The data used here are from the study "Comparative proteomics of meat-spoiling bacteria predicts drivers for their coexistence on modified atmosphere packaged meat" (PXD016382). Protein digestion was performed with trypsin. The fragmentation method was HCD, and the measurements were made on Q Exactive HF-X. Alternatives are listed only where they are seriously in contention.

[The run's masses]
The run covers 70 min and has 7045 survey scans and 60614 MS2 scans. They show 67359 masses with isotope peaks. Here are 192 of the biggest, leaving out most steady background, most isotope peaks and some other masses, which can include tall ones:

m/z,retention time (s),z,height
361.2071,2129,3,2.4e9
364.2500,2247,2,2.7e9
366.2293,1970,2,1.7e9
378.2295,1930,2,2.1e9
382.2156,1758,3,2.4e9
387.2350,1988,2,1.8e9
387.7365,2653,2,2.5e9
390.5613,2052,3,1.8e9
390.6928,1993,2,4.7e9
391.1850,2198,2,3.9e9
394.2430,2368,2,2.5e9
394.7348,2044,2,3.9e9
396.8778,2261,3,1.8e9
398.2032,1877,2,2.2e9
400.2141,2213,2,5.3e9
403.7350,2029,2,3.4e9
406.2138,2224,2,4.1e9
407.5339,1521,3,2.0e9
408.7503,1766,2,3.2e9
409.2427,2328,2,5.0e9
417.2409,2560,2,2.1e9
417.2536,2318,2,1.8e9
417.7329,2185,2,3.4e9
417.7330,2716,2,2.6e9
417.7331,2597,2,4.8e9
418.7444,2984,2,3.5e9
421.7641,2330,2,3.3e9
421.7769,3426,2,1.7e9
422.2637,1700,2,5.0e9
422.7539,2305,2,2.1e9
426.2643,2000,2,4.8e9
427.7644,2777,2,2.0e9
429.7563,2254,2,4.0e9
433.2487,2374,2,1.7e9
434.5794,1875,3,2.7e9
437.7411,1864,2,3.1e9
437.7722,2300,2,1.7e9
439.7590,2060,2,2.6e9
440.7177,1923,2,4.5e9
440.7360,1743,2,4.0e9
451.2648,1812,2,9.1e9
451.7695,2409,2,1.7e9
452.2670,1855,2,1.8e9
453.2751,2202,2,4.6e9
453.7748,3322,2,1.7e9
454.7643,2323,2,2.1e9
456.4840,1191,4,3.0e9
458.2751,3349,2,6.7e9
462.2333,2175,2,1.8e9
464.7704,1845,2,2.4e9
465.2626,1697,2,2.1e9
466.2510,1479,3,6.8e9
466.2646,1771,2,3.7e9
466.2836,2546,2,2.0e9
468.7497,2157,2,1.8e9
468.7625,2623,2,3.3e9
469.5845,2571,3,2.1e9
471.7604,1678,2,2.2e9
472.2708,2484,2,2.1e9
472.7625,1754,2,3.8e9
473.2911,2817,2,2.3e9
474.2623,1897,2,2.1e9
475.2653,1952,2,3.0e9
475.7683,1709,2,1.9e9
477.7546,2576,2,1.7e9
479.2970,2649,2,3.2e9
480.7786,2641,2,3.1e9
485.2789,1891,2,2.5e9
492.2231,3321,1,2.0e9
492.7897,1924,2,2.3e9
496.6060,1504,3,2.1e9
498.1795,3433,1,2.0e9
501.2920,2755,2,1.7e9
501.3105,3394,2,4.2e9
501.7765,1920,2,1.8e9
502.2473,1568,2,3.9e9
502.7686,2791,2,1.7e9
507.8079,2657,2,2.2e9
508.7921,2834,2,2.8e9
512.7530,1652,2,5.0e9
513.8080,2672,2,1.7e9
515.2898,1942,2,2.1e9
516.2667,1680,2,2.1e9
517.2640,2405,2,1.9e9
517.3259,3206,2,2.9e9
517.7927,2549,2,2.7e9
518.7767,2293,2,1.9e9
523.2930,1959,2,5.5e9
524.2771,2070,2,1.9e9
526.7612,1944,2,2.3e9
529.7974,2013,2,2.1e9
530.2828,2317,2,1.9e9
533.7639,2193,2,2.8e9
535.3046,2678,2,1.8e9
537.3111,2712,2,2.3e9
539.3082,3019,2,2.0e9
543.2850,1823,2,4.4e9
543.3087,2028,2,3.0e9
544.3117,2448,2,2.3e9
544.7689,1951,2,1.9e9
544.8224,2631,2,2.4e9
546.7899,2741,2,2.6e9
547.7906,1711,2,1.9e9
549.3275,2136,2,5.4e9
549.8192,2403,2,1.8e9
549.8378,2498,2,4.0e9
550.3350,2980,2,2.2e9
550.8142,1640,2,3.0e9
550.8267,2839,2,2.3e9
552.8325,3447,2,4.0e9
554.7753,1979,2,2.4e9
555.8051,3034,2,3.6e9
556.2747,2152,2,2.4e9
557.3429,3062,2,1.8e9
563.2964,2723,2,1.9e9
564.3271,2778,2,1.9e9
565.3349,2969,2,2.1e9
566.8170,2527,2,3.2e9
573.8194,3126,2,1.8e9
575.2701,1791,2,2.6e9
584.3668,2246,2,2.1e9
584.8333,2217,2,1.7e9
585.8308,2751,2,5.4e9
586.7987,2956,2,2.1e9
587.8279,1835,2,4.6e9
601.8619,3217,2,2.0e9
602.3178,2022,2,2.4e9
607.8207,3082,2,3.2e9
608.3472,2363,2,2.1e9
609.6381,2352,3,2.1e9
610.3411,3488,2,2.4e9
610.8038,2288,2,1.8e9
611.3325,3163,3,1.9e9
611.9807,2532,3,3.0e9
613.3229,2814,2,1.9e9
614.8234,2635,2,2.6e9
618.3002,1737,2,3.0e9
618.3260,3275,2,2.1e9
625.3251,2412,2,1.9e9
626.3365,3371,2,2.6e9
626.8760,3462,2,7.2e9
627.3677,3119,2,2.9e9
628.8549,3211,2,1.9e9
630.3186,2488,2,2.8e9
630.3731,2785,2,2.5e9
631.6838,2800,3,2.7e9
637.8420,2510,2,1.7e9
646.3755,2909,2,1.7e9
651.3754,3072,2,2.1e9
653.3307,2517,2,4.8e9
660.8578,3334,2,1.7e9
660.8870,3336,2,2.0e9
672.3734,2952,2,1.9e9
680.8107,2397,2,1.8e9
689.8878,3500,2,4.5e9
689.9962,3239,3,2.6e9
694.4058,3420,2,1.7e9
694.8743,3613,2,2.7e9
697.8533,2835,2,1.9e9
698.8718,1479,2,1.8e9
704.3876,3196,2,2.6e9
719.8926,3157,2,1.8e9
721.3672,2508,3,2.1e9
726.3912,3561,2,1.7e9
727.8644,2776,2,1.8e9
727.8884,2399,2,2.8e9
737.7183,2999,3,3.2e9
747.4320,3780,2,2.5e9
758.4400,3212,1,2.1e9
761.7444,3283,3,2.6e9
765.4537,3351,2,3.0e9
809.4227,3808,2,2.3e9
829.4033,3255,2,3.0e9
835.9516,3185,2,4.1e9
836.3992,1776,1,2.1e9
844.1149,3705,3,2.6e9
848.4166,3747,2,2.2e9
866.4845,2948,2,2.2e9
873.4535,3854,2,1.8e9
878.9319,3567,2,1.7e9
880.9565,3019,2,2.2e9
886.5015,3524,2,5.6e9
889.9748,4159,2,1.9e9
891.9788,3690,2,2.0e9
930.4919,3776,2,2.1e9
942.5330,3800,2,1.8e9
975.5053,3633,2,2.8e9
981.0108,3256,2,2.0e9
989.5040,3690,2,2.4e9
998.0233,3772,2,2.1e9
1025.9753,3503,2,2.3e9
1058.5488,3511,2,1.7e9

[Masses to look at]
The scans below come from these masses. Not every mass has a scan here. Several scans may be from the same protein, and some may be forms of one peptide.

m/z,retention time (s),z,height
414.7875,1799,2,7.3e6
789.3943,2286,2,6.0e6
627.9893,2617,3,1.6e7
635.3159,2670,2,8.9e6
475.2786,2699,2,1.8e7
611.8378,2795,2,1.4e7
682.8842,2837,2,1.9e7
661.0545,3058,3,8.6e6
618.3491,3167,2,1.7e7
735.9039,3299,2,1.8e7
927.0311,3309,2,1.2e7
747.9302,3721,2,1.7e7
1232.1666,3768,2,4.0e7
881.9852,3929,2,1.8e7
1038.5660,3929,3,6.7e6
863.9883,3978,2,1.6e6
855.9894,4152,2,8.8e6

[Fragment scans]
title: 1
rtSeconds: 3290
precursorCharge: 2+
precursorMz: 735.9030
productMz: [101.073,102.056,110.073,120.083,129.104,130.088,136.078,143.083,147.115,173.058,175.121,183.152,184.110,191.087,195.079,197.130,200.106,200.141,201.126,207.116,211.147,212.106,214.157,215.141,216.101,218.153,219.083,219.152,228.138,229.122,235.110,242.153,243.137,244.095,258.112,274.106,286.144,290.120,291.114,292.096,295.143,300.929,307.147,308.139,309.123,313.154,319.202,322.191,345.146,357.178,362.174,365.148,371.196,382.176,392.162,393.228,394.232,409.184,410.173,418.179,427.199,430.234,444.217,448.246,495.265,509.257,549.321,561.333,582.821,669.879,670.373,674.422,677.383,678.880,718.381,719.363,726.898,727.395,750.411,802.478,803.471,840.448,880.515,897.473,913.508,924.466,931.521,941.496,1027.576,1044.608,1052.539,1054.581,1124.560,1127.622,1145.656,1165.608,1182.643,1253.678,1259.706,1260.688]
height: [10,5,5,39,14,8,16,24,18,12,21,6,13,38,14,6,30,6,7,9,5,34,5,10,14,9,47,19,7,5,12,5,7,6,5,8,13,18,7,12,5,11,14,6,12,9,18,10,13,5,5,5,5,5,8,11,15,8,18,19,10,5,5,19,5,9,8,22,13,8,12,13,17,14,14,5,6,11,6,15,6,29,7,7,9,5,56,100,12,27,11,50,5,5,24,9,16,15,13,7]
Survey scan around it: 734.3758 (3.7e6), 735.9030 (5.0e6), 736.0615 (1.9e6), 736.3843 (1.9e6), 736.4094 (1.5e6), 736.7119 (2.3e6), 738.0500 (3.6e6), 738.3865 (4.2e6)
Top hit: NPNTIEQIIETAK
How sure: 99%
Close rivals: none in contention
From: DNA polymerase III subunit alpha (KIJ12_07695, A0A9Q3SWG0)
Fragment annotation:
mz,ion
931.521,y8
212.106,b2
1044.608,y9
1145.656,y10
561.333,y5
448.246,y4
147.115,y1
319.202,y3
410.173,b4-NH3
802.478,y7
129.104,y1-H2O
678.880,y12^2
195.079,b2-NH3
1259.706,y11
674.422,y6
184.110,a2
309.123,b3-NH3
670.373,y12-NH3^2
1027.576,y9-NH3
393.228,y7-NH3^2
727.395,prec-NH3^2
427.199,b4
101.073,Q immonium
313.154,internal PNT
913.508,y8-H2O
218.153,y2
130.088,y1-NH3
669.879,y12-H2O^2
201.126,y2-NH3
308.139,b3-H2O
200.141,y2-H2O
726.898,prec-H2O^2
430.234,y4-H2O
371.196,internal IEQ
102.056,E immonium
295.143,internal PNT-H2O

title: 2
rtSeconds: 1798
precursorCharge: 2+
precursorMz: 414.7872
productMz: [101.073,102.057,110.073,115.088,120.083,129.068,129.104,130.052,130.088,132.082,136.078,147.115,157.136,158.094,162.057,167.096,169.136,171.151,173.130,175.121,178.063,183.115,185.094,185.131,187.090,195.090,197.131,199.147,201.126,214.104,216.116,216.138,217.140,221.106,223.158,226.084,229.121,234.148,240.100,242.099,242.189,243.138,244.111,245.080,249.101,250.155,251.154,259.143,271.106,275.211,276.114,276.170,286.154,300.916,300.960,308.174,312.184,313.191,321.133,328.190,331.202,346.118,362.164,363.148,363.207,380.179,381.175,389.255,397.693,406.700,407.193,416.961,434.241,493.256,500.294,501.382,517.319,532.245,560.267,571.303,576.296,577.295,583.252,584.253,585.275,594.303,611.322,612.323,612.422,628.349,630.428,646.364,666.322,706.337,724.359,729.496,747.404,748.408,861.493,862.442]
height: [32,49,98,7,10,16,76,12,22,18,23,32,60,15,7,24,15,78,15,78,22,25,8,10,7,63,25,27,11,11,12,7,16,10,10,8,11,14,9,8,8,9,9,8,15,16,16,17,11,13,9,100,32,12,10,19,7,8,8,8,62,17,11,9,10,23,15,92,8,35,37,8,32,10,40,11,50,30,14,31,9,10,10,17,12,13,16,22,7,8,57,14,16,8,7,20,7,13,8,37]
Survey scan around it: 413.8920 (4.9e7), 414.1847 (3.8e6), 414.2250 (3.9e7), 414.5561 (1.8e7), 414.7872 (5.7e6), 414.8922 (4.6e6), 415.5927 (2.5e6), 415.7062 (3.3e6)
Top hit: VVEIIKK
How sure: 45%
Close rivals: VVEILKK, probability 45%
The I/L forms fit the peaks equally well.
From: a variant or close relative of DNA polymerase III subunit alpha (KIJ12_07695, A0A9Q3SWG0)
Fragment annotation (first sequence):
mz,ion
171.151,a2
129.104,y1-H2O
630.428,y5
102.057,E immonium
147.115,y1
199.147,b2
130.088,y1-NH3
729.496,y6
275.211,y2
501.382,y4
328.190,b3
612.422,y5-H2O
Probably co-isolated: NQHLTEQLTR/3 at m/z 413.89, with y1 175.121, y2 276.170, y3 389.255, b4 493.256, y4 517.319, b5 594.303, y5 646.364, y6 747.404

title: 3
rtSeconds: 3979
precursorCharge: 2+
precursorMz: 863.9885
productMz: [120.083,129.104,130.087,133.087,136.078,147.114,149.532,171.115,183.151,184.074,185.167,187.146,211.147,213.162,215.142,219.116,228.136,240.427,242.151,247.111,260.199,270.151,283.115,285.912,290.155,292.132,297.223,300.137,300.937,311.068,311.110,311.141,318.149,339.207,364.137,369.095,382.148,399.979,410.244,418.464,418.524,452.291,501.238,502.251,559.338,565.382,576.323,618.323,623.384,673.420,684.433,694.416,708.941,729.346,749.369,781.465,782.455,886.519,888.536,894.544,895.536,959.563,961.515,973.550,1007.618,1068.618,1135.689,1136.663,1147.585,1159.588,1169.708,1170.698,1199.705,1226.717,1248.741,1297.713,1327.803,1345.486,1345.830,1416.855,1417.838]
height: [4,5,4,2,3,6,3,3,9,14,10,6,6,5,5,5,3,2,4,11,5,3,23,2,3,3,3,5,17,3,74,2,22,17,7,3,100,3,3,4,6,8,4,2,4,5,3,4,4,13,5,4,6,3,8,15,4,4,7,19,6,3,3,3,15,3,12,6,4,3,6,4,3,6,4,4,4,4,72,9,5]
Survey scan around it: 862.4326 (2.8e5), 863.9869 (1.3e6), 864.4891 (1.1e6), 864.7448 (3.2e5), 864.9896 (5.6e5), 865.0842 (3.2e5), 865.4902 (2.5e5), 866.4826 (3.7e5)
Top hit: M[Oxidation]YAPLQILSAYSLLK
How sure: 99%
Close rivals: none in contention
From: DNA polymerase III subunit alpha (KIJ12_07695, A0A9Q3SWG0)
Fragment annotation:
mz,ion
382.148,b3
311.110,b2
1345.830,y12
283.115,a2
318.149,b3-CH4SO
894.544,y8
339.207,internal PLQ
781.465,y14-H2O^2
1007.618,y9
673.420,y12^2
1135.689,y10
247.111,b2-CH4SO
1416.855,y13
183.151,internal PL-CO
452.291,internal PLQI
364.137,b3-H2O
211.147,internal PL
147.114,y1
708.941,y13^2
129.104,y1-H2O
260.199,y2
242.151,internal LQ
694.416,y6
623.384,y5
1248.741,y11
130.087,y1-NH3
1327.803,y12-H2O
559.338,y10-H2O^2
136.078,Y immonium
410.244,internal APLQ
Probably co-isolated: DSLNAGPLAGFPLVDLK/2 at m/z 863.99, with b5 501.238, y6 684.433, y9 959.563, y11 1169.708

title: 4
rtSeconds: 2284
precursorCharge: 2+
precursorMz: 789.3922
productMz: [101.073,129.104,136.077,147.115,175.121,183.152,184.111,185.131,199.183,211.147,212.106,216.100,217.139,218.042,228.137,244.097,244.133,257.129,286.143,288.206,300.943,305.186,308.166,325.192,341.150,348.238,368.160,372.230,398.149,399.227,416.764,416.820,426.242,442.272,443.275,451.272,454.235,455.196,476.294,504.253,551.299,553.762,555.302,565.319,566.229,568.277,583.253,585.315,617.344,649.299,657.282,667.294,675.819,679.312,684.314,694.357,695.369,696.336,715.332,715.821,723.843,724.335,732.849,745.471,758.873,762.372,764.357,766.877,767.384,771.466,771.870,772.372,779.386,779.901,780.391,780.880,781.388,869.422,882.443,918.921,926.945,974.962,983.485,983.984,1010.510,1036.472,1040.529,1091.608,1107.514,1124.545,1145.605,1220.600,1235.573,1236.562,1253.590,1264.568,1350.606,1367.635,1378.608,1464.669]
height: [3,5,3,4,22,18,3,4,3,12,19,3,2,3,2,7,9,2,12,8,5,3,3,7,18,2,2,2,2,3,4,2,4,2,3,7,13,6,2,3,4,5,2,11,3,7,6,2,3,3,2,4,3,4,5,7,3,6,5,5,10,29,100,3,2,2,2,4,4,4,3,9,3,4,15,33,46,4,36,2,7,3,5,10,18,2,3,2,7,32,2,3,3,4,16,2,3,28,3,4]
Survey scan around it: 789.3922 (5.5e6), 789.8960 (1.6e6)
Top hit: LPNENQTSENYLR
How sure: 99%
Close rivals: none in contention
From: DNA polymerase III subunit alpha (KIJ12_07695, A0A9Q3SWG0)
Fragment annotation:
mz,ion
732.849,y12^2
781.388,y6
882.443,y7
780.880,prec-NH3^2
1124.545,y9
724.335,y12-NH3^2
1367.635,y11
175.121,y1
212.106,internal PN
1010.510,y8
183.152,a2
341.150,internal PNE
1253.590,y10
780.391,prec-H2O^2
454.235,b4
211.147,b2
565.319,y4
723.843,y12-H2O^2
288.206,y2
244.097,internal NE
694.357,y5
568.277,b5
325.192,b3
451.272,y3
1107.514,y9-NH3
696.336,b6
455.196,internal PNEN
583.253,internal PNENQ
684.314,y11^2
1236.562,y10-NH3
426.242,a4
679.312,b6-NH3
1350.606,y11-NH3
136.077,Y immonium
216.100,internal NE-CO
184.111,internal PN-CO
779.386,b7-H2O
1235.573,y10-H2O
308.166,b3-NH3
101.073,Q immonium

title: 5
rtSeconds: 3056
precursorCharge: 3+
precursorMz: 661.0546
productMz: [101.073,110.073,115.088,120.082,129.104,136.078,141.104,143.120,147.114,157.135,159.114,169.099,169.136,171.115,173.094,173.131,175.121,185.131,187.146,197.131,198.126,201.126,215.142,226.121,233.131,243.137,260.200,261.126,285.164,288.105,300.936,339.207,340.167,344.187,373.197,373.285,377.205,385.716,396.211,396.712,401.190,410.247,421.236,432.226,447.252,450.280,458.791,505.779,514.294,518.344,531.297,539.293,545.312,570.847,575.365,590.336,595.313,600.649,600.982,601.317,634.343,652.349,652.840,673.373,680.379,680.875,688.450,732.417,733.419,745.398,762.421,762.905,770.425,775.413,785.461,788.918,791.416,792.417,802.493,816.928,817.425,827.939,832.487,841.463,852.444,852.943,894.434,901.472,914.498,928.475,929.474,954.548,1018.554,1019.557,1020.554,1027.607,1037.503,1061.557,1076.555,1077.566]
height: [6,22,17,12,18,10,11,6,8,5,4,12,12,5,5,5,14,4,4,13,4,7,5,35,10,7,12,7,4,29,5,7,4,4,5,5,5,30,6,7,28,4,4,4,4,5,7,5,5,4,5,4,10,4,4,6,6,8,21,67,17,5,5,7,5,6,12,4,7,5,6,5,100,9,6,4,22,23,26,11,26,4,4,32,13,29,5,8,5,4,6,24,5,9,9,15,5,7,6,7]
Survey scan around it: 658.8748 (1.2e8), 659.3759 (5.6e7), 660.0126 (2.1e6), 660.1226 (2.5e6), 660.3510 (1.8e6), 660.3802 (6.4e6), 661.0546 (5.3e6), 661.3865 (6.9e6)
Top hit: KLYLGINPQLAPQIQER
How sure: 99%
Close rivals: none in contention
From: DNA polymerase III subunit alpha (KIJ12_07695, A0A9Q3SWG0)
Fragment annotation:
mz,ion
770.425,y6
841.463,y7
385.716,y6^2
802.493,b7
954.548,y8
1027.607,b9
175.121,y1
688.450,b6
136.078,Y immonium
545.312,y4
339.207,internal PQL
673.373,y5
101.073,Q immonium
590.336,y10^2
785.461,b7-NH3
450.280,b8^2
377.205,y6-NH3^2
732.417,y13^2
340.167,internal NPQ
575.365,b5
432.226,y3
518.344,b4
410.247,internal PQLA
570.847,b10^2
421.236,y7^2

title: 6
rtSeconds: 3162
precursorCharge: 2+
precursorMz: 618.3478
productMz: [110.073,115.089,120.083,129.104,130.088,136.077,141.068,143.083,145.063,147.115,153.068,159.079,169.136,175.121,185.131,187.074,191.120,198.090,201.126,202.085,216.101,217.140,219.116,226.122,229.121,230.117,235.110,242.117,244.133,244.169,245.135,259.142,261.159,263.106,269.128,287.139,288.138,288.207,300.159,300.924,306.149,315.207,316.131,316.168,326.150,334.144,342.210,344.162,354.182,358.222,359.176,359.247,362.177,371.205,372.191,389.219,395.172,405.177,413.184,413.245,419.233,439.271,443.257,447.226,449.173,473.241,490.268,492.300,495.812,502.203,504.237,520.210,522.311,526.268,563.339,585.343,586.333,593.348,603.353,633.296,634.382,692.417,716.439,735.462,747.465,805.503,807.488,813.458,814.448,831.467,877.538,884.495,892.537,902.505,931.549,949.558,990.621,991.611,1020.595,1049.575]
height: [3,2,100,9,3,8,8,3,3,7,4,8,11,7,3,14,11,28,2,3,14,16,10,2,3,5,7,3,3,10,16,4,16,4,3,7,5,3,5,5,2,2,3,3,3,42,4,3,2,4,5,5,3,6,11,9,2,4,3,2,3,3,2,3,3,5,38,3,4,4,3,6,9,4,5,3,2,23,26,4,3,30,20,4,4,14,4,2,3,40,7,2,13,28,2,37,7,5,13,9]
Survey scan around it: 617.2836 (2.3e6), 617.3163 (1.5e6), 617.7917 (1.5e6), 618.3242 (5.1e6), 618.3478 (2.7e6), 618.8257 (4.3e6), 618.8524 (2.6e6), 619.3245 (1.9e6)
Top hit: GSAAGSLVAYALR
How sure: 99%
Close rivals: none in contention
From: DNA polymerase III subunit alpha (KIJ12_07695, A0A9Q3SWG0)
Fragment annotation:
mz,ion
949.558,y9
692.417,y6
198.090,b3-H2O
593.348,y5
805.503,y7
216.101,b3
1020.595,y10
892.537,y8
522.311,y4
136.077,Y immonium
287.139,b4
175.121,y1
230.117,internal SAA
359.247,y3
259.142,a4
526.268,b7-H2O
269.128,b4-H2O
316.168,a5
344.162,b5
326.150,b5-H2O
419.233,internal AYAL
413.184,b6-H2O
145.063,b2
288.207,y2
931.549,y9-H2O
306.149,internal AYA
Probably co-isolated: ADFADLLTQNK/2 at m/z 618.33, with y1 147.115, b2 187.074, y2 261.159, b3 334.144, y3 389.219, y4 490.268, b5 520.210, y5 603.353, b6 633.296, y6 716.439, y7 831.467, y8 902.505, y9 1049.575

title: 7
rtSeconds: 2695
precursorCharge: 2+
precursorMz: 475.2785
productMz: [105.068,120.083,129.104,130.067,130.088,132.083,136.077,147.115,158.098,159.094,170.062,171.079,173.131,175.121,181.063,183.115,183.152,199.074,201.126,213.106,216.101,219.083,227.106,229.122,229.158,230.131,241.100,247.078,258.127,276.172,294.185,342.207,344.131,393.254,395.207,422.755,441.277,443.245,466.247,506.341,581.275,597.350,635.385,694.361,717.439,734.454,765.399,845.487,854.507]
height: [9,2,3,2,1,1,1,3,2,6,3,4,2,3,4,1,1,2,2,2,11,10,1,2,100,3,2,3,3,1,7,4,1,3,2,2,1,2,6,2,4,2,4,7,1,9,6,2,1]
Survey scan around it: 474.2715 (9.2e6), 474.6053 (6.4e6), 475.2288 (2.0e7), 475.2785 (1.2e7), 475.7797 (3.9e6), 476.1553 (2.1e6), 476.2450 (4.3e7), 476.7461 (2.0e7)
Top hit: SQVEIVFK
How sure: 99%
Close rivals: none in contention
From: DNA polymerase III subunit alpha (KIJ12_07695, A0A9Q3SWG0)
Fragment annotation:
mz,ion
216.101,b2
734.454,y6
294.185,y2
635.385,y5
393.254,y3
129.104,y1-H2O
147.115,y1
506.341,y4
845.487,y7-NH3
120.083,F immonium
422.755,y7-H2O^2
199.074,b2-NH3
130.088,y1-NH3
276.172,y2-H2O
Probably co-isolated: WALDAGYR/2 at m/z 476.24, with y1 175.121, b2 258.127, y3 395.207, y4 466.247, y5 581.275, y6 694.361, y7 765.399

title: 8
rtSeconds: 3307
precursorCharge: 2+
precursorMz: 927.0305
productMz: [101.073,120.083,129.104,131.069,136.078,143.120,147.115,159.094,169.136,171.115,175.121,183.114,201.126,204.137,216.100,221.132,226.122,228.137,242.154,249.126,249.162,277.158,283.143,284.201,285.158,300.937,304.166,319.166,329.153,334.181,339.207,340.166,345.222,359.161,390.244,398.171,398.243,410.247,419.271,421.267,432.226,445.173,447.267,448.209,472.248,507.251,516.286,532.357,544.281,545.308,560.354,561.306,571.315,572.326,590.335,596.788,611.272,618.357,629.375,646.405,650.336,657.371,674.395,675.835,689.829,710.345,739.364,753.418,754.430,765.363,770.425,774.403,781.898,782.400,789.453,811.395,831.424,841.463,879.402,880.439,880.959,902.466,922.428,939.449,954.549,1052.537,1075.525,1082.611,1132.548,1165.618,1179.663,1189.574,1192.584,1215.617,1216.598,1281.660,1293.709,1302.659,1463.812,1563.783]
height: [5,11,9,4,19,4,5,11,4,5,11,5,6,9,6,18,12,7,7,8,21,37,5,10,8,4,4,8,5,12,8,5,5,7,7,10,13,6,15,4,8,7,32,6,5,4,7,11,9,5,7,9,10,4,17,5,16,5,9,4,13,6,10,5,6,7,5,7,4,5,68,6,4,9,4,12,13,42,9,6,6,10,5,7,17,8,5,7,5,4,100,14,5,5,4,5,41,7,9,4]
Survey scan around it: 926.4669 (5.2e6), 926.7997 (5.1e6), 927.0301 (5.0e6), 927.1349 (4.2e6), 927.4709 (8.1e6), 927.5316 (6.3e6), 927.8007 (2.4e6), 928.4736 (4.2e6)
Against scan 5, the neutral mass is about 128.10 Da lighter. The peaks in common include that scan's y1, y3, y4, y6, y7, y8 and y10^2. Shifted by that mass: scan 5's b4 to 390.244 (b3 here), b5 to 447.267 (b4 here), b6 to 560.354 (b5 here), b7 to 674.395 (b6 here).
Top hit: LYLGINPQLAPQIQER
How sure: 99%
Close rivals: none in contention
From: DNA polymerase III subunit alpha (KIJ12_07695, A0A9Q3SWG0)
Fragment annotation:
mz,ion
1179.663,y10
770.425,y6
841.463,y7
1293.709,y11
277.158,b2
447.267,b4
249.162,a2
136.078,Y immonium
954.549,y8
590.335,y10^2
419.271,a4
398.243,internal LGIN
226.122,internal PQ
334.181,internal YLG
175.121,y1
532.357,a5
284.201,internal LGI
674.395,b6
1463.812,y13
432.226,y3
285.158,internal GIN
339.207,internal PQL
390.244,b3
560.354,b5
1082.611,y9
242.154,internal QL
228.137,internal IN
410.247,internal PQLA
657.371,b6-NH3
101.073,Q immonium
545.308,y4
171.115,internal LG
340.166,internal NPQ
143.120,internal LG-CO
754.430,b7-NH3
304.166,y2
646.405,a6

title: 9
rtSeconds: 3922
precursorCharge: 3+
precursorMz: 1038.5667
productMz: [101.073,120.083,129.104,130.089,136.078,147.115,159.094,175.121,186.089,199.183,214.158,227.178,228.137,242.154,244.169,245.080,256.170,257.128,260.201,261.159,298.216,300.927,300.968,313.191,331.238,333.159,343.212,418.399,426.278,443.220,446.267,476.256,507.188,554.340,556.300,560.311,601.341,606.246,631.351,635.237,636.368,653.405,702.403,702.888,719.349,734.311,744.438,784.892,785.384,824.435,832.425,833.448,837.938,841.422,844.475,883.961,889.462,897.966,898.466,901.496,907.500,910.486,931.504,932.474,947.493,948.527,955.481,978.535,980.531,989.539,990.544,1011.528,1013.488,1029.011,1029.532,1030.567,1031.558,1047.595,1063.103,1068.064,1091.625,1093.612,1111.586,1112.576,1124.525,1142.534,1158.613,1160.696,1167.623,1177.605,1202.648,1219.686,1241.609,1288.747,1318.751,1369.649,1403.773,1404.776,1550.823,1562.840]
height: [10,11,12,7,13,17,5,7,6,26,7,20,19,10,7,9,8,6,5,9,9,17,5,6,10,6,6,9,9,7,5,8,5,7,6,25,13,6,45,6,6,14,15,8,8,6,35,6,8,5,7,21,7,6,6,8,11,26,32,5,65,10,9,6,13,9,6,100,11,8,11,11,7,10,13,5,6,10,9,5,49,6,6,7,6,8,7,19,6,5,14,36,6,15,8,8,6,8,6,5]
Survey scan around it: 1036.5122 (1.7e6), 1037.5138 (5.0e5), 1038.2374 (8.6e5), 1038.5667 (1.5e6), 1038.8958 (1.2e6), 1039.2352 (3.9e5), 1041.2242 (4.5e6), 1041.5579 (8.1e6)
Top hit: LLAQQVGTHVLQDFDEVQIAYLANDALK via the M+1 peak
How sure: 99%
Close rivals: none in contention
From: DNA polymerase III subunit alpha (KIJ12_07695, A0A9Q3SWG0)
Fragment annotation:
mz,ion
978.535,y9
907.500,y8
1091.625,y10
631.351,y6
1219.686,y11
744.438,y7
898.466,b16^2 isotope
897.966,b16^2
199.183,a2
560.311,y5
833.448,b15^2
227.178,b2
1160.696,b11
228.137,internal QV
147.115,y1
702.403,b13^2
1288.747,b12
1202.648,y11-NH3
653.405,b6
947.493,b17^2
136.078,Y immonium
601.341,y11-H2O^2
129.104,y1-H2O
889.462,b16-NH3^2
1011.528,b18^2
120.083,F immonium
331.238,y3
1047.595,b10
242.154,internal LQ
101.073,Q immonium
948.527,b9
426.278,b4
931.504,b9-NH3
245.080,internal DE
298.216,b3
1318.751,y12
476.256,internal QIAY
1404.776,b13 isotope
130.089,y1-NH3
554.340,b5
214.158,internal LQ-CO
1403.773,b13
257.128,internal QQ
313.191,internal LAQ
186.089,internal AN
824.435,b15-H2O^2
446.267,y4
1562.840,y14
1068.064,b19^2
260.201,y2
1030.567,b10-NH3

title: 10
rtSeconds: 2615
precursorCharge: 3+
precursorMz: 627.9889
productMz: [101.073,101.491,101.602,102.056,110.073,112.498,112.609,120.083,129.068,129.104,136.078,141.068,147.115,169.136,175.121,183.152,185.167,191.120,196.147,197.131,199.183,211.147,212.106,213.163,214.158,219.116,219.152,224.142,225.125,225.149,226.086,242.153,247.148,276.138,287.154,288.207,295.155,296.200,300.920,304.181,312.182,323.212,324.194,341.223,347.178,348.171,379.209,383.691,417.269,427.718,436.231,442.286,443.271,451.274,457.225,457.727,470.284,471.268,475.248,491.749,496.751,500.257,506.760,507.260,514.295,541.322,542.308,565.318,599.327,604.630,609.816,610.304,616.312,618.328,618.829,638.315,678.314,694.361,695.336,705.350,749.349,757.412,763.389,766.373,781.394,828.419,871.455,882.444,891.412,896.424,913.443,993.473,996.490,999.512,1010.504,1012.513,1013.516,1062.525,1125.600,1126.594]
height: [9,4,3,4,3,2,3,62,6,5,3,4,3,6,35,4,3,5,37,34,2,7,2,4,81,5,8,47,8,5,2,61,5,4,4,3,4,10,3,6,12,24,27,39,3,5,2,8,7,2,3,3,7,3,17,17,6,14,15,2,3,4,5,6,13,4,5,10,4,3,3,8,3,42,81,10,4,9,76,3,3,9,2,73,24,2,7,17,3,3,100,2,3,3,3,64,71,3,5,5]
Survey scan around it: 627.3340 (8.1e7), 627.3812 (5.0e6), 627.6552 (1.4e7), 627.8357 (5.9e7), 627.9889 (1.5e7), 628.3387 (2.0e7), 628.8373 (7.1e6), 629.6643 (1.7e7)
Top hit: FRLPNENQTSENYLR via the M+1 peak
How sure: 99%
Close rivals: none in contention
From: DNA polymerase III subunit alpha (KIJ12_07695, A0A9Q3SWG0)
Fragment annotation:
mz,ion
120.083,F immonium
175.121,y1
781.394,y6
882.444,y7
565.318,y4
101.073,Q immonium
694.361,y5
757.412,b6
871.455,b7
417.269,b3
304.181,b2
287.154,b2-NH3
500.257,b8^2
102.056,E immonium
136.078,Y immonium
451.274,y3
436.231,b7^2
288.207,y2
1010.504,y8
496.751,y8-H2O^2
999.512,b8
379.209,b6^2
491.749,b8-NH3^2
993.473,y8-NH3
427.718,b7-NH3^2
763.389,y6-H2O

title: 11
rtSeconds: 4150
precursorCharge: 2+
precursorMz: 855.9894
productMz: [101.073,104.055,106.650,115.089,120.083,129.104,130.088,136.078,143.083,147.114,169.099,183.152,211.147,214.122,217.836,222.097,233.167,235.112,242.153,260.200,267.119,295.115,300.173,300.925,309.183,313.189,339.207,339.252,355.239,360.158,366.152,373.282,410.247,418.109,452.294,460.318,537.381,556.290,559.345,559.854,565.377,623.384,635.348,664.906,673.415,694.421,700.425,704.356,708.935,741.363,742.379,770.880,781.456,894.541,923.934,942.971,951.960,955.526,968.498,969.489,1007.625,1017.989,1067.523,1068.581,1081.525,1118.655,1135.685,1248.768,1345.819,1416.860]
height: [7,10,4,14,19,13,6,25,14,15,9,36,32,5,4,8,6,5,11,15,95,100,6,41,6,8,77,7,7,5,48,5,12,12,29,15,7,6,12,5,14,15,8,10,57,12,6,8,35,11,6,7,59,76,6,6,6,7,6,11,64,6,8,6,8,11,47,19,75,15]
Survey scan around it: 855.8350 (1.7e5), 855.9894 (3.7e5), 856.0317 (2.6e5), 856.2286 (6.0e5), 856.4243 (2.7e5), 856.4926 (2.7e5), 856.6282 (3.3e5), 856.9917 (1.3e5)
Against scan 3, this peptide measures about 16.00 Da lighter. The peaks in common include that scan's y8, y9, y10, y11, y12, y12^2, y13 and y13^2. Moved by the same mass: that scan's b2 to 295.115, b3 to 366.152.
Top hit: MYAPLQILSAYSLLK
How sure: 99%
Close rivals: none in contention
From: DNA polymerase III subunit alpha (KIJ12_07695, A0A9Q3SWG0)
Fragment annotation:
mz,ion
295.115,b2
267.119,a2
339.207,internal PLQ
894.541,y8
1345.819,y12
1007.625,y9
781.456,y7
673.415,y12^2
366.152,b3
1135.685,y10
183.152,internal PL-CO
708.935,y13^2
211.147,internal PL
452.294,internal PLQI
136.078,Y immonium
1248.768,y11
623.384,y5
260.200,y2
147.114,y1
460.318,y4
1416.860,y13
565.377,internal PLQIL
129.104,y1-H2O
559.345,y10-H2O^2
410.247,internal APLQ
694.421,y6
242.153,internal LQ
1118.655,y10-NH3
104.055,M immonium
664.906,y12-NH3^2
169.099,internal AP
704.356,b6
355.239,internal LQI
101.073,Q immonium
130.088,y1-NH3
700.425,y13-NH3^2
235.112,internal YA
373.282,y3

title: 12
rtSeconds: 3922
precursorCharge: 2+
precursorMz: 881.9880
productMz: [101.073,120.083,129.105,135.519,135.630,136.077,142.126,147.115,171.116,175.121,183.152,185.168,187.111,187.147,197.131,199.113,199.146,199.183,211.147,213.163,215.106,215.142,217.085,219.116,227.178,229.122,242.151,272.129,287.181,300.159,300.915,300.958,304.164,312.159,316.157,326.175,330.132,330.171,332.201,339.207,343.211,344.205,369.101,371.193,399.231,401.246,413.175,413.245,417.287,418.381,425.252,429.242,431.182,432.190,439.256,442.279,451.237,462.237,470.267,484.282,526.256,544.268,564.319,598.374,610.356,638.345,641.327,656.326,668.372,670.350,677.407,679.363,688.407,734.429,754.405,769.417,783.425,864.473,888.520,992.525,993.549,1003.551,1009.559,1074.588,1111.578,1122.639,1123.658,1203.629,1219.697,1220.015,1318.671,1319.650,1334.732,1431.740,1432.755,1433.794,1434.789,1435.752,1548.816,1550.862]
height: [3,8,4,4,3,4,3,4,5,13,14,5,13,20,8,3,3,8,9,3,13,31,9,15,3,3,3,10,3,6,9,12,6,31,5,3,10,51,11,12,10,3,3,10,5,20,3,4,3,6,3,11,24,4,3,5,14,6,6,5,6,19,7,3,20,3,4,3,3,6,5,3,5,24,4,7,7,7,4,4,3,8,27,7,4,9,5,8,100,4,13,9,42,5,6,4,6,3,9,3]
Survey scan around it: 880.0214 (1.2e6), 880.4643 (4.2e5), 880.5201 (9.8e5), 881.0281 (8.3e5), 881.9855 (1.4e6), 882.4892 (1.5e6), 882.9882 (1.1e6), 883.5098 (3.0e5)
Top hit: ITDVDPIQFGLLFER
How sure: 99%
Close rivals: none in contention
From: DNA polymerase III subunit alpha (KIJ12_07695, A0A9Q3SWG0)
Fragment annotation:
mz,ion
1219.697,y10
330.171,b3
1334.732,y11
215.142,b2
312.159,b3-H2O
1009.559,y8
734.429,y6
431.182,internal TDVD
187.147,a2
401.246,a4
610.356,y10^2
544.268,b5
183.152,internal PI-CO
451.237,y3
187.111,internal DV-CO
215.106,internal DV
175.121,y1
339.207,internal PIQ
429.242,b4
330.132,internal DVD
217.085,internal TD
1548.816,y13
211.147,internal PI
1122.639,y9
197.131,b2-H2O
199.183,internal LL-CO
120.083,F immonium
564.319,y4
864.473,y7-NH3
526.256,b5-H2O
304.164,y2
1434.789,y12 isotope
316.157,internal TDV
171.116,internal GL
677.407,y5
641.327,b6
1433.794,y12
754.405,b7
992.525,y8-NH3
242.151,internal IQ
101.073,Q immonium
227.178,internal LL
326.175,internal DPI

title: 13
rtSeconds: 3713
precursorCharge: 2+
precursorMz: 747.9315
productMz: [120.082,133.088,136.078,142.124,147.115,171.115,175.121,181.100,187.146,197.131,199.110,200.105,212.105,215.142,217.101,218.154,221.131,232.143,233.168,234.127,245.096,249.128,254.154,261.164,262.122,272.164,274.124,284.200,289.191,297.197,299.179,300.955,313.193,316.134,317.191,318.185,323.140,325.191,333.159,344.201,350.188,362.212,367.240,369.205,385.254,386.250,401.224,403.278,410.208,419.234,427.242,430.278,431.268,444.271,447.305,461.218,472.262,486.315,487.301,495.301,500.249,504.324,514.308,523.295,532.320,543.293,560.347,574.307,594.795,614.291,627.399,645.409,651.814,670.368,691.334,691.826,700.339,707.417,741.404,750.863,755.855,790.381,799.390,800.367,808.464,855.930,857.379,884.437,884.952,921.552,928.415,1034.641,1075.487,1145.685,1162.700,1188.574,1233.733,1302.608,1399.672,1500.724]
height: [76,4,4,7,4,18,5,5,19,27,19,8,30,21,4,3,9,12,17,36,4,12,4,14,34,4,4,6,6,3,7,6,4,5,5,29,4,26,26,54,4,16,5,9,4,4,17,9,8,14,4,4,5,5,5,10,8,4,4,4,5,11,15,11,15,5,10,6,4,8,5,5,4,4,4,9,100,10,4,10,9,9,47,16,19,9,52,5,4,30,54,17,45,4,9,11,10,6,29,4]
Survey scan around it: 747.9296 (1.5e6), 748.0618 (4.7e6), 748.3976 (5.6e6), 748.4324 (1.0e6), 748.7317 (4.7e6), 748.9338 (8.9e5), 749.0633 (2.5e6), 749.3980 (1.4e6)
Top hit: NFAQILTFGTLAAK
How sure: 99%
Close rivals: none in contention
From: DNA polymerase III subunit alpha (KIJ12_07695, A0A9Q3SWG0)
Fragment annotation:
mz,ion
120.082,F immonium
234.127,a2
262.122,b2
921.552,y9
333.159,b3
808.464,y8
1034.641,y10
419.234,internal LTFG
461.218,b4
1233.733,y12
560.347,y6
707.417,y7
1162.700,y11
574.307,b5
289.191,y3
316.134,b3-NH3
147.115,y1
670.368,b6-NH3
1145.685,y11-NH3
272.164,y3-NH3
313.193,internal AQI
385.254,y4-NH3
245.096,b2-NH3
218.154,y2
Probably co-isolated: ITFLGLPTPNLFAGGENMHGR/3 at m/z 748.06, with y1 175.121, b2 215.142, y2 232.143, b3 362.212, y3 369.205, y4 500.249, b5 532.320, y5 614.291, b6 645.409, y8 857.379, y9 928.415, y10 1075.487, y11 1188.574, y12 1302.608, y13 1399.672, y14 1500.724

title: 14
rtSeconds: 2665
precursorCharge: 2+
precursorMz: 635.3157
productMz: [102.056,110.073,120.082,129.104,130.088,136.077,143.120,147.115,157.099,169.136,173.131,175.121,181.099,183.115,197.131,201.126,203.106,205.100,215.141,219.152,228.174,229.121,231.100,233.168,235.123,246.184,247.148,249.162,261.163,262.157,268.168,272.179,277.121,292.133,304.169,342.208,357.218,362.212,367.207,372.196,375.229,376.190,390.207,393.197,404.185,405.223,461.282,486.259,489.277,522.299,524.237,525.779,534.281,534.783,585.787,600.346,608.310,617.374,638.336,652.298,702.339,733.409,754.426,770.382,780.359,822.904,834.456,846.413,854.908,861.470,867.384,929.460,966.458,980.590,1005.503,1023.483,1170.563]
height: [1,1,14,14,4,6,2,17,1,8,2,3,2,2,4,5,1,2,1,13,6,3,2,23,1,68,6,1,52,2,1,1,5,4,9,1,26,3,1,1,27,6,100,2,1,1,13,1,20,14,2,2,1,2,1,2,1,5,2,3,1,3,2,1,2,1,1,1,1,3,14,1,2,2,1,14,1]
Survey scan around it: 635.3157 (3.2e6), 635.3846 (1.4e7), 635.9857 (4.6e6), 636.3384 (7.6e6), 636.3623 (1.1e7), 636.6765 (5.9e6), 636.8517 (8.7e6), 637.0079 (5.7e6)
Top hit: VFGVSQQMMSR
How sure: 90%
Close rivals: none in contention
From: DNA polymerase III subunit alpha (KIJ12_07695, A0A9Q3SWG0)
Fragment annotation:
mz,ion
120.082,F immonium
867.384,y7
1023.483,y9
219.152,a2
304.169,b3
247.148,b2
175.121,y1
652.298,y5
780.359,y6
524.237,y4
393.197,y3
262.157,y2
966.458,y8
1170.563,y10
585.787,y10^2

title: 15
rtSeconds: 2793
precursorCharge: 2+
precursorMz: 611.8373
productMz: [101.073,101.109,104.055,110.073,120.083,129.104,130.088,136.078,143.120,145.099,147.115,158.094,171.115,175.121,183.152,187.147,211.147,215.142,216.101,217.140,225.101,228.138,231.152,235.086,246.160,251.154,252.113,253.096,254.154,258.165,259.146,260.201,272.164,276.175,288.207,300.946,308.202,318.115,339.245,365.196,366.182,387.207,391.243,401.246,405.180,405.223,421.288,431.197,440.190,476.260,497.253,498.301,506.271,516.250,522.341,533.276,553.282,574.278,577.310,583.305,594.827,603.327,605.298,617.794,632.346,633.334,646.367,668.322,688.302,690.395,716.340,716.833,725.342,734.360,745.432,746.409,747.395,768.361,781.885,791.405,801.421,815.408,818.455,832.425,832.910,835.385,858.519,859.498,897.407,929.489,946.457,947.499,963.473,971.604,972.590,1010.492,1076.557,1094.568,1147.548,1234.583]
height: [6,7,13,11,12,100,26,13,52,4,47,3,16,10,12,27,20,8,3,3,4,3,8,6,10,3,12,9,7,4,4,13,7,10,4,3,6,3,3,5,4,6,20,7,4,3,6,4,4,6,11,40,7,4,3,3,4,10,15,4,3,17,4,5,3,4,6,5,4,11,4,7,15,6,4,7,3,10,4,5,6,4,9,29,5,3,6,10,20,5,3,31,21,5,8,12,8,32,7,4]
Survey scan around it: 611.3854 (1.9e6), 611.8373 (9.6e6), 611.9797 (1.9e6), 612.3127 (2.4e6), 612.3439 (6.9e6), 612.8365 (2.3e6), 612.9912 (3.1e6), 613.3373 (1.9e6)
Top hit: KFEQIADMIK
How sure: 99%
Close rivals: none in contention
From: a variant or close relative of DNA polymerase III subunit alpha (KIJ12_07695, A0A9Q3SWG0)
Fragment annotation:
mz,ion
129.104,y1-H2O
147.115,y1
1094.568,y9
947.499,y8
832.425,b7
130.088,y1-NH3
963.473,b8
391.243,y3
603.327,prec-NH3^2
577.310,y5
104.055,M immonium
260.201,y2
120.083,F immonium
690.395,y6
276.175,b2
818.455,y7
1076.557,b9
101.109,a1
506.271,y4
101.073,Q immonium
801.421,y7-NH3
646.367,b5
387.207,b3-H2O
929.489,y8-H2O
259.146,b2-NH3
815.408,b7-NH3
258.165,b2-H2O
516.250,b4-NH3
405.180,internal FEQ
405.223,b3
533.276,b4
318.115,internal ADM
Probably co-isolated: GITINTSHIEYETEAR/3 at m/z 611.98, with b2 171.115, y1 175.121, y2 246.160, b3 272.164, y5 605.298, y6 768.361, y7 897.407, y8 1010.492, y9 1147.548, y10 1234.583

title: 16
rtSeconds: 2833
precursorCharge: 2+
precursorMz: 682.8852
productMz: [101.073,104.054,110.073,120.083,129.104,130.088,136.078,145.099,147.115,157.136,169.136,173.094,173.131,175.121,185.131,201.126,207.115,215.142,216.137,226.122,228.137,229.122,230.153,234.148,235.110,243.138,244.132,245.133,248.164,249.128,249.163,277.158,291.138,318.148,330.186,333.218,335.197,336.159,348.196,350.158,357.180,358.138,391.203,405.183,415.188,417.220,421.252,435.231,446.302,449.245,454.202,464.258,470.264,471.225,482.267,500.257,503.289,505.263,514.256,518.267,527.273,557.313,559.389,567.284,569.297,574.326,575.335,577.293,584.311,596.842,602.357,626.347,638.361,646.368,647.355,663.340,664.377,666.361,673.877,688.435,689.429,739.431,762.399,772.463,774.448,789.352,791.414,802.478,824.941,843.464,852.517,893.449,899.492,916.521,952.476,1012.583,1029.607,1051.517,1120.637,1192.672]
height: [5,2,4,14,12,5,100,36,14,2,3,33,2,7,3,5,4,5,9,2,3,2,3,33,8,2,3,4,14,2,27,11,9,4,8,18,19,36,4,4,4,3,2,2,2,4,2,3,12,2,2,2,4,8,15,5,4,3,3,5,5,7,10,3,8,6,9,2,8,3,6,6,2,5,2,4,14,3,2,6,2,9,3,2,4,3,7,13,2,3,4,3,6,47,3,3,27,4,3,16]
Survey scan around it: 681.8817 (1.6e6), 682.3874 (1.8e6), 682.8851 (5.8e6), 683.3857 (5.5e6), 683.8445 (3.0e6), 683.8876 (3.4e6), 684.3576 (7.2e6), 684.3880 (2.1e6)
Top hit: TAYLNNELLVSK
How sure: 99%
Close rivals: none in contention
From: DNA polymerase III subunit alpha (KIJ12_07695, A0A9Q3SWG0)
Fragment annotation:
mz,ion
136.078,Y immonium
916.521,y8
336.159,b3
145.099,a2
173.094,b2
234.148,y2
249.163,internal YL-CO
1029.607,y9
333.218,y3
1192.672,y10
147.115,y1
802.478,y7
446.302,y4
129.104,y1-H2O
277.158,internal YL
559.389,y5
216.137,y2-H2O
235.110,internal AY
471.225,internal LNNE
899.492,y8-NH3
688.435,y6
130.088,y1-NH3
215.142,internal EL-CO
318.148,b3-H2O
348.196,internal AYL
470.264,internal NELL
357.180,internal NEL
207.115,internal AY-CO
596.842,y10^2
358.138,internal NNE
1012.583,y9-NH3
228.137,internal LN
789.352,b7-NH3
421.252,a4
391.203,internal YLN
243.138,internal EL
449.245,b4
673.877,prec-H2O^2
Probably co-isolated: VDADLIIVGAHSR/2 at m/z 683.39, with y1 175.121, b5 514.256, y5 527.273, y6 626.347, y7 739.431, y8 852.517

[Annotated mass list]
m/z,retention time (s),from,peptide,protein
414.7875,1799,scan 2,VVEIIKK (I or L uncertain),a variant or close relative of DNA polymerase III subunit alpha (A0A9Q3SWG0)
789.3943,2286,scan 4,LPNENQTSENYLR,DNA polymerase III subunit alpha (A0A9Q3SWG0)
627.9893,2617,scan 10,FRLPNENQTSENYLR via the M+1 peak,DNA polymerase III subunit alpha (A0A9Q3SWG0)
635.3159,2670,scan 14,VFGVSQQMMSR,DNA polymerase III subunit alpha (A0A9Q3SWG0)
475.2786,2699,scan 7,SQVEIVFK,DNA polymerase III subunit alpha (A0A9Q3SWG0)
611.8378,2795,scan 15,KFEQIADMIK,a variant or close relative of DNA polymerase III subunit alpha (A0A9Q3SWG0)
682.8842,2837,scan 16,TAYLNNELLVSK,DNA polymerase III subunit alpha (A0A9Q3SWG0)
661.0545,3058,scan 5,KLYLGINPQLAPQIQER,DNA polymerase III subunit alpha (A0A9Q3SWG0)
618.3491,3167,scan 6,GSAAGSLVAYALR,DNA polymerase III subunit alpha (A0A9Q3SWG0)
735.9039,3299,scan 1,NPNTIEQIIETAK,DNA polymerase III subunit alpha (A0A9Q3SWG0)
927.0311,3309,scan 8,LYLGINPQLAPQIQER,DNA polymerase III subunit alpha (A0A9Q3SWG0)
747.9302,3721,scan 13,NFAQILTFGTLAAK,DNA polymerase III subunit alpha (A0A9Q3SWG0)
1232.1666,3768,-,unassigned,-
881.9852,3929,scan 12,ITDVDPIQFGLLFER,DNA polymerase III subunit alpha (A0A9Q3SWG0)
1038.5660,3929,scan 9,LLAQQVGTHVLQDFDEVQIAYLANDALK via the M+1 peak,DNA polymerase III subunit alpha (A0A9Q3SWG0)
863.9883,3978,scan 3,M[Oxidation]YAPLQILSAYSLLK,DNA polymerase III subunit alpha (A0A9Q3SWG0)
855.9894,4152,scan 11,MYAPLQILSAYSLLK,DNA polymerase III subunit alpha (A0A9Q3SWG0)

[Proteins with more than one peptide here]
- Scans 1, 2, 3, 4, 5, 6, 7, 8, 9, 10, 11, 12, 13, 14, 15 and 16: 15 peptides of DNA polymerase III subunit alpha (KIJ12_07695, A0A9Q3SWG0) or of its close relatives.